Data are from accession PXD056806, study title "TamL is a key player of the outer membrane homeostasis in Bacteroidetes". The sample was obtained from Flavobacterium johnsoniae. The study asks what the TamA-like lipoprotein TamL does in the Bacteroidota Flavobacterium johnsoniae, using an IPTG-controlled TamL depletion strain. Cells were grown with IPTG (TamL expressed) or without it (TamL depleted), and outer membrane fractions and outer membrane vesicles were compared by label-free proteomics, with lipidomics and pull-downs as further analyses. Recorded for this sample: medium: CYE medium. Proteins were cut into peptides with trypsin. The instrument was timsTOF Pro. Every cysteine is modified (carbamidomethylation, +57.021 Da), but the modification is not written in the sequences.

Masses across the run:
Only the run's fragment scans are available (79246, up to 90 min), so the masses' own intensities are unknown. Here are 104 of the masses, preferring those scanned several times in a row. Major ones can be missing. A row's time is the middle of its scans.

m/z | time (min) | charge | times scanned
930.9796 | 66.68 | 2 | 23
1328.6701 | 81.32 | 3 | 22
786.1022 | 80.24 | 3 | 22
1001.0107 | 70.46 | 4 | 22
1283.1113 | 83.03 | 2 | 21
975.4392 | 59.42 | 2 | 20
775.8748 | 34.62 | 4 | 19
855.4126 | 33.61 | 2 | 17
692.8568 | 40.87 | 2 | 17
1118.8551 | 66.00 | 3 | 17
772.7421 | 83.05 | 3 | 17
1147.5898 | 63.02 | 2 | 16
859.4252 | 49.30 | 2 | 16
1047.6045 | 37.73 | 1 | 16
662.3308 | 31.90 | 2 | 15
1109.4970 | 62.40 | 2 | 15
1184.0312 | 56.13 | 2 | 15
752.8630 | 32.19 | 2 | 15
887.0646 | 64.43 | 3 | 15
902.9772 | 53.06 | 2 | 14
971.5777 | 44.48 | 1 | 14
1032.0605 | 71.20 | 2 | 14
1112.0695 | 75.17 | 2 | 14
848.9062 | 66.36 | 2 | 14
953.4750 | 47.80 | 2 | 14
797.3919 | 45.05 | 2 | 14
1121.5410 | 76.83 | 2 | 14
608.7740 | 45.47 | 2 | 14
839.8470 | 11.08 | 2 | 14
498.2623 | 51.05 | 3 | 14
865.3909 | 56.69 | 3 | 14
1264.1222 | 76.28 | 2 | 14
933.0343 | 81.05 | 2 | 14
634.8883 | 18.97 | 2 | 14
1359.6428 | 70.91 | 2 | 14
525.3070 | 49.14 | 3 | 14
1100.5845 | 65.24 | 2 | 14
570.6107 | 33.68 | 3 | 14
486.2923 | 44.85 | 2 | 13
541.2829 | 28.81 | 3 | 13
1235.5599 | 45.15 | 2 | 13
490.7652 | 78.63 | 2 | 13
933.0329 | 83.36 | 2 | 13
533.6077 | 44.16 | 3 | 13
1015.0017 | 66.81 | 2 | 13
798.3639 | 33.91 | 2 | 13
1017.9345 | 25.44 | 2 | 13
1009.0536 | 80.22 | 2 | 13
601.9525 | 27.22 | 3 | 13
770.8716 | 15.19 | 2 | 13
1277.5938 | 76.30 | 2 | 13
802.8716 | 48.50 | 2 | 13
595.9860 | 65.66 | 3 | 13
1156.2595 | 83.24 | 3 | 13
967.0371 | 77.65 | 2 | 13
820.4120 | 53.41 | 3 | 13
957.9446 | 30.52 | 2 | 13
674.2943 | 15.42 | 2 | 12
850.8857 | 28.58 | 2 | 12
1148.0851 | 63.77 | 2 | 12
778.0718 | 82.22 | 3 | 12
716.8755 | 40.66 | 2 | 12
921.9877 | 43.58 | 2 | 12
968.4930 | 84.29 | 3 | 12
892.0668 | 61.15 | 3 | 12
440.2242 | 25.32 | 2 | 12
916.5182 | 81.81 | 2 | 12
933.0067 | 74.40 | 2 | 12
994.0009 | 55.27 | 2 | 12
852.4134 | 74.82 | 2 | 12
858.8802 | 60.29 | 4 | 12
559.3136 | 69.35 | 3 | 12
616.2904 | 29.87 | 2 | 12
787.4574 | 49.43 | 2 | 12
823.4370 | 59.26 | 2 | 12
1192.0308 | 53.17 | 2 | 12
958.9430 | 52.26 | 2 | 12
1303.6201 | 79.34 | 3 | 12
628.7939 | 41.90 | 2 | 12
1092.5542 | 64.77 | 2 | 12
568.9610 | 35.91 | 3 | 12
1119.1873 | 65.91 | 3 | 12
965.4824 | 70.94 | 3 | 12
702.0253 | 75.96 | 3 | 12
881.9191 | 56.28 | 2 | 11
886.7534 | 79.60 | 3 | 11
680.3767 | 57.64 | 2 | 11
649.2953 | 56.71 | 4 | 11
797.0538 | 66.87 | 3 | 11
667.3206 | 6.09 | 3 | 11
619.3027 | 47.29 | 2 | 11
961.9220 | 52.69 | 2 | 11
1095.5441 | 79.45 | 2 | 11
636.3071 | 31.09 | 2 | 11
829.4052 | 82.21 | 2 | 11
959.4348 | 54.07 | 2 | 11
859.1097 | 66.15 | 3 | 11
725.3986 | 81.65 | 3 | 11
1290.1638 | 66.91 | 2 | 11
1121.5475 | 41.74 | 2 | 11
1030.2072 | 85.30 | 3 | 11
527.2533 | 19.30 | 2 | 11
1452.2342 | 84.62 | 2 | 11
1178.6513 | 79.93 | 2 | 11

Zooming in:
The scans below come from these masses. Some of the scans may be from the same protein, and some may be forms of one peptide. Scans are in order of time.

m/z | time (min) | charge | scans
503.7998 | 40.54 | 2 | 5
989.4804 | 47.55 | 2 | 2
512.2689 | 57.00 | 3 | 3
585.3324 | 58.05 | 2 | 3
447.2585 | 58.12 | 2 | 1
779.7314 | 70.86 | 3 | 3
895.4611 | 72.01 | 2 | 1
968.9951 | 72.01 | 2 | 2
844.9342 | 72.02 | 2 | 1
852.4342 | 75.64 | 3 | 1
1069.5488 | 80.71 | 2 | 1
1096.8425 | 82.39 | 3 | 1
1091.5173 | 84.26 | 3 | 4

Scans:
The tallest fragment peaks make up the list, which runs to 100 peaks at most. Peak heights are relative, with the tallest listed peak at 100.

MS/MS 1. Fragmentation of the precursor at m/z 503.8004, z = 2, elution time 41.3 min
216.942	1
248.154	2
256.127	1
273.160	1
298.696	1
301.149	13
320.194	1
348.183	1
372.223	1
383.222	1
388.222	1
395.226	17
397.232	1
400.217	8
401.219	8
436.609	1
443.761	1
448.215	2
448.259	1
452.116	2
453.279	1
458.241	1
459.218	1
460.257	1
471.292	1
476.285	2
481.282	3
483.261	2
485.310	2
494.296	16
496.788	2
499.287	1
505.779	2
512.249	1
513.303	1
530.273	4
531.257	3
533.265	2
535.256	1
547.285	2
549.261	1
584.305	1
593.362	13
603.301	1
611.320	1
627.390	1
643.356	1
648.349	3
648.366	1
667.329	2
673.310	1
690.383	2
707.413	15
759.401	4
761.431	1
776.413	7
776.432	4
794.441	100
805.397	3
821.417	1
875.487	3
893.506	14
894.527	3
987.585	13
Match: IVSNVVFTK
How sure: 99%
Other possibilities: nothing close
Protein: Hypothetical lipoprotein (Fjoh_5006, A5F9W8)
Fragment assignments: [(301.15, "internal VSN"), (395.23, "y3"), (400.22, "internal VSNV"), (460.26, "internal NVVF"), (476.29, "y4-H2O"), (485.31, "a5"), (494.30, "y4"), (513.30, "b5"), (593.36, "y5"), (690.38, "y6-NH3"), (707.41, "y6"), (776.43, "y7-H2O"), (794.44, "y7"), (875.49, "y8-H2O"), (893.51, "y8")]

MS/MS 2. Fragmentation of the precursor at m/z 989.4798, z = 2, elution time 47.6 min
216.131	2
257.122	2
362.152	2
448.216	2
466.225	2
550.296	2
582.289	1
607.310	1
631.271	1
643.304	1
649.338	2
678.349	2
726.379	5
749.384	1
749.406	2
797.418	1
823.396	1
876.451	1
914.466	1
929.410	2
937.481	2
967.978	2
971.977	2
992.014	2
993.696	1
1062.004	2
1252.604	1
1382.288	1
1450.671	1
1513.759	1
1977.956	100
Match: SKSYFIADESTAAGQQFK
How sure: 90%
Other possibilities: nothing close
Protein: Hypothetical lipoprotein (Fjoh_5006, A5F9W8)
Fragment assignments: [(216.13, "b2"), (448.22, "b4-H2O"), (466.23, "b4"), (550.30, "y4"), (607.31, "y5"), (678.35, "y6"), (726.38, "b6"), (749.38, "y7"), (797.42, "b7"), (937.48, "y9"), (1252.60, "y12")]

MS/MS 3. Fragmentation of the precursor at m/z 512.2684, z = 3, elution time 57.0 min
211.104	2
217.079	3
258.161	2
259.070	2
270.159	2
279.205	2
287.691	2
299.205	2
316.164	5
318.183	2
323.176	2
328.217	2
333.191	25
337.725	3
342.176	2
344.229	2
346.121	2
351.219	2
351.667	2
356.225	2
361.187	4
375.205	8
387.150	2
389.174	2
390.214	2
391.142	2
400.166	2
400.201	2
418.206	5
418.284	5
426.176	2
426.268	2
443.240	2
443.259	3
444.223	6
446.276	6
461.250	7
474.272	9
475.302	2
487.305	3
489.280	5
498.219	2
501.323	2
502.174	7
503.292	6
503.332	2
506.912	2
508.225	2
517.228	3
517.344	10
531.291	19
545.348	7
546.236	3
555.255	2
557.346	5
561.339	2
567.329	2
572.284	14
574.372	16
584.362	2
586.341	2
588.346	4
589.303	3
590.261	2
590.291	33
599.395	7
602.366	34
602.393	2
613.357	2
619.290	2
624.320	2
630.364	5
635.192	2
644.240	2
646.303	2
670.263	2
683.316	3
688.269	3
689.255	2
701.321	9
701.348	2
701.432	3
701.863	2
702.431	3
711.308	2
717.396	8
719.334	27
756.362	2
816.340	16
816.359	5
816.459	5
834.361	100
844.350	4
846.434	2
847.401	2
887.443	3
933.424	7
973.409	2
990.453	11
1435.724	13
Match: VKFGIGVDEEQWK
How sure: 99%
Other possibilities: nothing close
Protein: Hypothetical lipoprotein (Fjoh_5006, A5F9W8)
Fragment assignments: [(316.16, "y2-NH3"), (318.18, "internal FGI"), (333.19, "y2"), (351.22, "b7²⁺"), (387.15, "internal EEQ"), (443.24, "y3-H2O"), (444.22, "y3-NH3"), (446.28, "internal KFGI"), (461.25, "y3"), (502.17, "internal DEEQ"), (545.35, "b5"), (572.28, "y4-H2O"), (574.37, "a6"), (584.36, "b6-H2O"), (590.29, "y4"), (602.37, "b6"), (701.32, "y5-H2O"), (701.43, "b7"), (719.33, "y5"), (816.36, "y6-H2O"), (816.46, "b8"), (834.36, "y6"), (933.42, "y7"), (990.45, "y8"), (1435.72, "y12")]

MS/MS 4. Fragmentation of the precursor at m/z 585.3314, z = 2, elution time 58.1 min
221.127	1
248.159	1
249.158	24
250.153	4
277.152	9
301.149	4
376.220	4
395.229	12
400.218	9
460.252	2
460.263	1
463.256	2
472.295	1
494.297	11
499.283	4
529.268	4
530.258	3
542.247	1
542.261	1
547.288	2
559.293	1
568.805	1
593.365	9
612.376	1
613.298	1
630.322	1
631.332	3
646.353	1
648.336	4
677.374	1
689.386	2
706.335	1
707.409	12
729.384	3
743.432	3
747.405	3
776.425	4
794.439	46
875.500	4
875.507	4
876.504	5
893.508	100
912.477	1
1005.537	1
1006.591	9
Relative to scan 1, this peptide measures about 163.06 Da heavier. Shared peaks include that scan's y3, y4, y5, y6, y7 and y8.
Match: YIVSNVVFTK
How sure: 99%
Other possibilities: nothing close
Protein: Hypothetical lipoprotein (Fjoh_5006, A5F9W8)
Fragment assignments: [(248.16, "y2"), (249.16, "a2"), (277.15, "b2"), (301.15, "internal VSN"), (376.22, "b3"), (395.23, "y3"), (400.22, "internal VSNV"), (460.25, "internal NVVF"), (463.26, "b4"), (494.30, "y4"), (593.37, "y5"), (707.41, "y6"), (776.43, "y7-H2O"), (794.44, "y7"), (875.50, "y8-H2O"), (893.51, "y8"), (1005.54, "b9-H2O"), (1006.59, "y9")]

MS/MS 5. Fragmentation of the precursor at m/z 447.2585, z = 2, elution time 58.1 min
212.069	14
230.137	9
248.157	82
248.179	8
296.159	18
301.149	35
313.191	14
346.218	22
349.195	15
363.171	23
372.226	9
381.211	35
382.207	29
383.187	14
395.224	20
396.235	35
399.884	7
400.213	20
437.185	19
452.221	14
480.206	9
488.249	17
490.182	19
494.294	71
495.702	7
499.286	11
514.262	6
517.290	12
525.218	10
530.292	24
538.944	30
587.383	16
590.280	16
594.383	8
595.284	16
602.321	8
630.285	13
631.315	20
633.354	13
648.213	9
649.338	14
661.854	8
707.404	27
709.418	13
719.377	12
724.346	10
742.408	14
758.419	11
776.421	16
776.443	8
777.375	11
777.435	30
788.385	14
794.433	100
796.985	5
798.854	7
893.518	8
Compared with scan 1, the neutral mass is about 113.08 Da lighter. Recurring here: scan 1's y3, y4, y6 and y7. Moved by the same mass: scan 1's b5 to 400.21 (b4 here).
Match: VSNVVFTK
How sure: 99%
Other possibilities: nothing close
Protein: Hypothetical lipoprotein (Fjoh_5006, A5F9W8)
Fragment assignments: [(248.16, "y2"), (301.15, "b3"), (382.21, "b4-H2O"), (383.19, "b4-NH3"), (395.22, "y3"), (400.21, "b4"), (494.29, "y4"), (499.29, "b5"), (707.40, "y6"), (776.42, "y7-H2O"), (794.43, "y7")]

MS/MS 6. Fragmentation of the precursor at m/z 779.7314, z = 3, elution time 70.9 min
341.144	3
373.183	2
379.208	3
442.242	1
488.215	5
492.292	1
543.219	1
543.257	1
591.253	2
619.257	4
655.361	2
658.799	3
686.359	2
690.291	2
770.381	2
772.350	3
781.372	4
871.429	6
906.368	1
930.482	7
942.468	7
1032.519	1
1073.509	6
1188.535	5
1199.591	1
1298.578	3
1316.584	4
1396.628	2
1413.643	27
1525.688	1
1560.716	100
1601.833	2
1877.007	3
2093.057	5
Match: LEGTFTSPTVTTATPFMIHTGK
How sure: 60%
Other possibilities: nothing close
Protein: Hypothetical lipoprotein (Fjoh_5006, A5F9W8), if the peptide is right
Fragment assignments: [(442.24, "y4"), (686.36, "y6"), (930.48, "y8"), (1601.83, "y15")]

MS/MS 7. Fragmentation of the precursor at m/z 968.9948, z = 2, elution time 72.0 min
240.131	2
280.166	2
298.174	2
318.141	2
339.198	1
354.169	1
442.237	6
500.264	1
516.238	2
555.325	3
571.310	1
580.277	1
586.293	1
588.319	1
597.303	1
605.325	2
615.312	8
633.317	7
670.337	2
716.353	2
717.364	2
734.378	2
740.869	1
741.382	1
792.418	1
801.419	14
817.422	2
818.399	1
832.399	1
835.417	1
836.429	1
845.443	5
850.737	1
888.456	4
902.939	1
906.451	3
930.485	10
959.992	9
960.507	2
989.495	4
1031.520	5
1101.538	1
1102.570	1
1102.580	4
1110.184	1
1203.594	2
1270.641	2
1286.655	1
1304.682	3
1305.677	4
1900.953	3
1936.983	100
Match: FTSPTVTTATPFMIHTGK
How sure: 90%
Other possibilities: nothing close
Protein: Hypothetical lipoprotein (Fjoh_5006, A5F9W8)
Fragment assignments: [(280.17, "internal PTV-H2O"), (298.17, "internal PTV"), (318.14, "b3-H2O"), (442.24, "y4"), (516.24, "b5-H2O"), (555.33, "y5"), (571.31, "internal PTVTTA"), (605.33, "a6"), (615.31, "b6-H2O"), (633.32, "b6"), (716.35, "b7-H2O"), (734.38, "b7"), (792.42, "y15-H2O²⁺"), (801.42, "y15²⁺"), (817.42, "b8-H2O"), (835.42, "b8"), (836.43, "y16-NH3²⁺"), (888.46, "b9-H2O"), (906.45, "b9"), (930.49, "y8"), (959.99, "prec-H2O²⁺"), (989.50, "b10-H2O"), (1031.52, "y9"), (1102.57, "y10"), (1286.66, "y12-H2O"), (1304.68, "y12"), (1936.98, "prec")]

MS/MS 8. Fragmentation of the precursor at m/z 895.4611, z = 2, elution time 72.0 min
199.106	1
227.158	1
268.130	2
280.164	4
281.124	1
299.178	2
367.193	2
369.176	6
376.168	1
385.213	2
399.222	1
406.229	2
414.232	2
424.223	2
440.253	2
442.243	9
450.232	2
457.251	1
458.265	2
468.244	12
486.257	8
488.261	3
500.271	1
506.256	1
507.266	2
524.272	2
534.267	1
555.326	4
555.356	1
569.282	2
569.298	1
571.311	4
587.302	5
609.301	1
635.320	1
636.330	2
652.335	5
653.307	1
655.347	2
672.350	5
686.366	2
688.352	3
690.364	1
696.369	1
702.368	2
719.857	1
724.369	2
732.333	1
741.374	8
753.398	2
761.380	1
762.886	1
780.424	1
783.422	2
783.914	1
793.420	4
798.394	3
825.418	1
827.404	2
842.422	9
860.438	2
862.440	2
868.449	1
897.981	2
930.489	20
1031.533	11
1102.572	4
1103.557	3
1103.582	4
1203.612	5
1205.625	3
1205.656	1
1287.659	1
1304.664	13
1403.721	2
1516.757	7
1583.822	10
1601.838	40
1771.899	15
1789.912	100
Compared with scan 7, this peptide measures about 147.07 Da lighter. Shared peaks include that scan's y4, y5, y8, y9, y10 and y12. Moved by the same mass: that scan's b6 to 486.26 (b5 here), b7 to 587.30 (b6 here), b8 to 688.35 (b7 here).
Match: TSPTVTTATPFMIHTGK
How sure: 99%
Other possibilities: nothing close
Protein: Hypothetical lipoprotein (Fjoh_5006, A5F9W8)
Fragment assignments: [(199.11, "internal PT"), (268.13, "b3-H2O"), (369.18, "b4-H2O"), (376.17, "internal PFM"), (399.22, "internal PTVT"), (442.24, "y4"), (468.24, "b5-H2O"), (486.26, "b5"), (500.27, "internal PTVTT"), (507.27, "y9-H2O²⁺"), (555.33, "y5"), (569.30, "b6-H2O"), (571.31, "internal PTVTTA"), (587.30, "b6"), (686.37, "y6"), (688.35, "b7"), (702.37, "y13²⁺"), (741.37, "b8-H2O"), (842.42, "b9-H2O"), (860.44, "b9"), (930.49, "y8"), (1031.53, "y9"), (1102.57, "y10"), (1103.58, "y10 iso1"), (1203.61, "y11"), (1304.66, "y12"), (1583.82, "y15-H2O"), (1601.84, "y15"), (1789.91, "prec")]

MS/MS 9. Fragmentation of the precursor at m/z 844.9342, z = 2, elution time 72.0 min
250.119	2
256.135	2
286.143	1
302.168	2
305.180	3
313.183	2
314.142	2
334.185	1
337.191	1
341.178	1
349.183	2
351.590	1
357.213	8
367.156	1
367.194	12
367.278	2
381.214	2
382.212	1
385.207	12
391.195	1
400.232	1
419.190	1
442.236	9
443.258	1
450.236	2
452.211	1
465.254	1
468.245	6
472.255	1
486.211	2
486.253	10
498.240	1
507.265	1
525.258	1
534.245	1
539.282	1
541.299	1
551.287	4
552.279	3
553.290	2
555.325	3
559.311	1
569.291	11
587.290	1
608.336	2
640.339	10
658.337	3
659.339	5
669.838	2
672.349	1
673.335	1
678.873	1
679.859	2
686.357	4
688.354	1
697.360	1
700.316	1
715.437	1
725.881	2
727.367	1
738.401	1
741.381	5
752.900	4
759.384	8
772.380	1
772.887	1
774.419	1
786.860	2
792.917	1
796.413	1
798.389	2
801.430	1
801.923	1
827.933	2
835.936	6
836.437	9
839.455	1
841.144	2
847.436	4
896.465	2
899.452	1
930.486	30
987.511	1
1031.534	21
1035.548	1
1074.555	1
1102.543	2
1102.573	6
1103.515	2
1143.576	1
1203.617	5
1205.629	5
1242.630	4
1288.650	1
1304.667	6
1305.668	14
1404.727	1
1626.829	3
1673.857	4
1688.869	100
Relative to scan 8, the neutral mass is about 101.05 Da lighter. Recurring here: that scan's y4, y5, y6, y8, y9, y10, y11 and y12. Moved by the same mass: that scan's b5 to 385.21 (b4 here), b6 to 486.25 (b5 here), b9 to 759.38 (b8 here).
Match: SPTVTTATPFMIHTGK
How sure: 99%
Other possibilities: nothing close
Protein: Hypothetical lipoprotein (Fjoh_5006, A5F9W8)
Fragment assignments: [(286.14, "b3"), (305.18, "y3"), (357.21, "a4"), (367.19, "b4-H2O"), (385.21, "b4"), (442.24, "y4"), (468.25, "b5-H2O"), (486.25, "b5"), (507.27, "y9-H2O²⁺"), (555.33, "y5"), (569.29, "b6-H2O"), (640.34, "b7-H2O"), (658.34, "b7"), (686.36, "y6"), (741.38, "b8-H2O"), (752.90, "y14²⁺"), (759.38, "b8"), (792.92, "y15-NH3²⁺"), (801.43, "y15²⁺"), (835.94, "prec-H2O²⁺"), (836.44, "prec-NH3²⁺"), (930.49, "y8"), (1031.53, "y9"), (1102.57, "y10"), (1203.62, "y11"), (1304.67, "y12"), (1688.87, "prec")]

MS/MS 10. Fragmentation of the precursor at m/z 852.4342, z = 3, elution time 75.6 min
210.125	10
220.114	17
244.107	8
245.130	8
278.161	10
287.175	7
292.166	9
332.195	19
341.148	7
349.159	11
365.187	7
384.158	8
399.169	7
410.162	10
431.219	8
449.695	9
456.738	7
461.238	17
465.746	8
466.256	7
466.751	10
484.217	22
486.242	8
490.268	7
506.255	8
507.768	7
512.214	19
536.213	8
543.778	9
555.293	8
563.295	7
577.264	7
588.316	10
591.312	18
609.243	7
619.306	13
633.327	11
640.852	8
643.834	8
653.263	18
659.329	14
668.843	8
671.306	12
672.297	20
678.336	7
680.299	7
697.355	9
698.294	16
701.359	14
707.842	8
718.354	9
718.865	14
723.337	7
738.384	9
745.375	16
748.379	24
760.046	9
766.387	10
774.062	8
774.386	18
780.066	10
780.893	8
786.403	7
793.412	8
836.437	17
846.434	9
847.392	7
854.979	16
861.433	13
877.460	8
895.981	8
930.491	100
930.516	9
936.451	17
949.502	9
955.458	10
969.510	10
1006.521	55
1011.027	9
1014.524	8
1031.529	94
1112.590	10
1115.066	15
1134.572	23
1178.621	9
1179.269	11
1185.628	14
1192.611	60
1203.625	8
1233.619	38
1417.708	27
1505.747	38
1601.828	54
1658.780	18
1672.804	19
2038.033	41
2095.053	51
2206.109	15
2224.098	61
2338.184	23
Against scan 8, this peptide measures about 765.37 Da heavier. The peaks in common include scan 8's y8, y9, y11 and y15.
Match: FALEGTFTSPTVTTATPFMIHTGK
How sure: 85%
Other possibilities: nothing close
Protein: Hypothetical lipoprotein (Fjoh_5006, A5F9W8)
Fragment assignments: [(245.13, "internal PF"), (278.16, "y5²⁺"), (287.18, "y3-H2O"), (332.20, "b3"), (456.74, "y8-H2O²⁺"), (461.24, "b4"), (465.75, "y8²⁺"), (591.31, "a6"), (619.31, "b6"), (643.83, "y12-H2O²⁺"), (738.38, "a7"), (748.38, "b7-H2O"), (766.39, "b7"), (836.44, "y16-NH3²⁺"), (846.43, "prec-H2O³⁺"), (930.49, "y8"), (936.45, "b9-H2O"), (1014.52, "y9-NH3"), (1031.53, "y9"), (1185.63, "y11-H2O"), (1203.63, "y11"), (1233.62, "b12-H2O"), (1601.83, "y15"), (2038.03, "y19"), (2095.05, "y20"), (2206.11, "y21-H2O"), (2224.10, "y21")]

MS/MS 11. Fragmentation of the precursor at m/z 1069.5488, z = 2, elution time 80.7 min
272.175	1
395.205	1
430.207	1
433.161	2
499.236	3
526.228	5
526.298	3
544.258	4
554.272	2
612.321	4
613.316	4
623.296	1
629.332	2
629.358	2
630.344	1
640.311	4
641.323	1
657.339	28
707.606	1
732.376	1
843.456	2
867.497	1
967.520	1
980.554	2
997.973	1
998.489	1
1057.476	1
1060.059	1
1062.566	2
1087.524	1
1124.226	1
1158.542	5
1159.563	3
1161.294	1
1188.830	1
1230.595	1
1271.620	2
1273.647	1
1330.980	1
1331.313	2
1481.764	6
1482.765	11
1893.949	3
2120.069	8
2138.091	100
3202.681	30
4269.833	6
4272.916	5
Match: IMGGANLPLITQNFNTMFR
How sure: 90%
Other possibilities: nothing close
Protein: Hypothetical lipoprotein (Fjoh_5006, A5F9W8)
Fragment assignments: [(430.21, "b5"), (544.26, "b6"), (554.27, "y4"), (640.31, "b7-NH3"), (657.34, "b7"), (732.38, "y12-H2O²⁺"), (980.55, "b10"), (1057.48, "y8"), (1158.54, "y9"), (1271.62, "y10"), (1481.76, "y12"), (1482.77, "y12 iso1"), (1893.95, "y17"), (2138.09, "prec")]

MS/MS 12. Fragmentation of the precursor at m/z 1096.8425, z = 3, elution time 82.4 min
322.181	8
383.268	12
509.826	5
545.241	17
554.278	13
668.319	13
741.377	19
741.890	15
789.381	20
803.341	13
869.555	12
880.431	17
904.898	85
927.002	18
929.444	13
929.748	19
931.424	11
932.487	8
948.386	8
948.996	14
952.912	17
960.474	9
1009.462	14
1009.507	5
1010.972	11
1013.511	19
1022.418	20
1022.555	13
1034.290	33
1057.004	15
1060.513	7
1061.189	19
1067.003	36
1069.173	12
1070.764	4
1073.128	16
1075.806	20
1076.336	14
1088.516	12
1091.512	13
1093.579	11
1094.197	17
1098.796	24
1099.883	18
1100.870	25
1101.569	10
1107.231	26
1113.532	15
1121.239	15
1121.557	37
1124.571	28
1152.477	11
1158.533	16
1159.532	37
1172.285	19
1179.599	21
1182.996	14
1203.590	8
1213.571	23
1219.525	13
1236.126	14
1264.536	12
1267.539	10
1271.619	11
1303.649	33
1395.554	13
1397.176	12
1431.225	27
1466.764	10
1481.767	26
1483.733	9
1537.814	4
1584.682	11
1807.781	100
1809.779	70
Match: LSDNNSGGM[+15.9949]GAMIMGGANLPLITQNFNTMFR
How sure: 40%
Other possibilities: LSDNNSGGMGAM[+15.9949]IMGGANLPLITQNFNTMFR (confidence 40%); LSDNNSGGMGAMIM[+15.9949]GGANLPLITQNFNTMFR (confidence 5%)
Protein: Hypothetical lipoprotein (Fjoh_5006, A5F9W8)
Fragment assignments (best match): [(554.28, "y4"), (668.32, "y5"), (741.38, "y12²⁺"), (929.44, "y7"), (1158.53, "y9"), (1264.54, "b13"), (1271.62, "y10"), (1395.55, "b14"), (1481.77, "y12"), (1807.78, "b19")]

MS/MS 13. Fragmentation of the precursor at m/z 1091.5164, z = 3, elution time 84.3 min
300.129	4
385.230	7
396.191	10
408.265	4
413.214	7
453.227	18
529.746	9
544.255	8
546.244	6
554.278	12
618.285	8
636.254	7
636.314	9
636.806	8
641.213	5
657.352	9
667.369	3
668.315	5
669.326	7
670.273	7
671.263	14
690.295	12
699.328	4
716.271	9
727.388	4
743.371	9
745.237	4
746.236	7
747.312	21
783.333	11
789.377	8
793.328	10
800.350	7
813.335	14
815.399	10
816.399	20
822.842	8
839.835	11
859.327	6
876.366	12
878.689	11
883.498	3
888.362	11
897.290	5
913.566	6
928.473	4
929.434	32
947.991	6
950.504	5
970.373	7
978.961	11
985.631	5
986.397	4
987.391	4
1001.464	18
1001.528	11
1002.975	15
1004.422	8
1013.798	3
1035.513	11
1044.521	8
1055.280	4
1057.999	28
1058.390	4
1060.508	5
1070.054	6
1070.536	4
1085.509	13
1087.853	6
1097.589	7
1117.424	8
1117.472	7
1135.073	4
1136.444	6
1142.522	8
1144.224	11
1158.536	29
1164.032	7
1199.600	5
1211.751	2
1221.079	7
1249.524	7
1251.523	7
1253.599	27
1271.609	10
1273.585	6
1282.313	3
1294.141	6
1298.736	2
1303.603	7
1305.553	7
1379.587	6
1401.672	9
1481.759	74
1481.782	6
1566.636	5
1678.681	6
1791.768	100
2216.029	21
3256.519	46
Against scan 11, the neutral mass is about 1134.44 Da heavier. Shared peaks include that scan's y4, y9, y10 and y12. Shifted by that mass: scan 11's b6 to 1678.68 (b18 here), b7 to 1791.77 (b19 here).
Match: LSDNNSGGMGAMIMGGANLPLITQNFNTMFR
How sure: 90%
Other possibilities: nothing close
Protein: Hypothetical lipoprotein (Fjoh_5006, A5F9W8)
Fragment assignments: [(300.13, "internal GGAN"), (453.23, "y3"), (554.28, "y4"), (636.31, "y10²⁺"), (668.32, "y5"), (670.27, "b7-H2O"), (671.26, "b7-NH3"), (815.40, "y6"), (859.33, "b9-NH3"), (876.37, "b9"), (929.43, "y7"), (986.40, "b11-H2O"), (987.39, "b11-NH3"), (1004.42, "b11"), (1085.51, "prec-H2O³⁺"), (1117.42, "b12-H2O"), (1135.07, "y20²⁺"), (1158.54, "y9"), (1253.60, "y10-H2O"), (1271.61, "y10"), (1379.59, "b14"), (1481.76, "y12"), (1678.68, "b18"), (1791.77, "b19"), (2216.03, "b23")]

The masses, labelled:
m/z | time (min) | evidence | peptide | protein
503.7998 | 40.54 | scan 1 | IVSNVVFTK | Hypothetical lipoprotein (A5F9W8)
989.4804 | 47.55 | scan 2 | SKSYFIADESTAAGQQFK | Hypothetical lipoprotein (A5F9W8)
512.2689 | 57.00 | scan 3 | VKFGIGVDEEQWK | Hypothetical lipoprotein (A5F9W8)
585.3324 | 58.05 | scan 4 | YIVSNVVFTK | Hypothetical lipoprotein (A5F9W8)
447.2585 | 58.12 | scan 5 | VSNVVFTK | Hypothetical lipoprotein (A5F9W8)
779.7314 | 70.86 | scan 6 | LEGTFTSPTVTTATPFMIHTGK (uncertain) | Hypothetical lipoprotein (A5F9W8), if the peptide is right
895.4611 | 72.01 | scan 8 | TSPTVTTATPFMIHTGK | Hypothetical lipoprotein (A5F9W8)
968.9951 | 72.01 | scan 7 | FTSPTVTTATPFMIHTGK | Hypothetical lipoprotein (A5F9W8)
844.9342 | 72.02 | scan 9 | SPTVTTATPFMIHTGK | Hypothetical lipoprotein (A5F9W8)
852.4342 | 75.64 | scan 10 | FALEGTFTSPTVTTATPFMIHTGK | Hypothetical lipoprotein (A5F9W8)
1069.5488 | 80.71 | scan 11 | IMGGANLPLITQNFNTMFR | Hypothetical lipoprotein (A5F9W8)
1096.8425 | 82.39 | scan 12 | LSDNNSGGM[+15.9949]GAMIMGGANLPLITQNFNTMFR (site uncertain) | Hypothetical lipoprotein (A5F9W8)
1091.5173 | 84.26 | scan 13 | LSDNNSGGMGAMIMGGANLPLITQNFNTMFR | Hypothetical lipoprotein (A5F9W8)

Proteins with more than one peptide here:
- Scans 1, 2, 3, 4, 5, 7, 8, 9, 10, 11, 12 and 13: 11 peptides of Hypothetical lipoprotein (Fjoh_5006, A5F9W8). These scans cover residues 70-79, 90-107, 119-131, 160-183 and 229-259 of its 266 residues. Scan 6 may belong here too.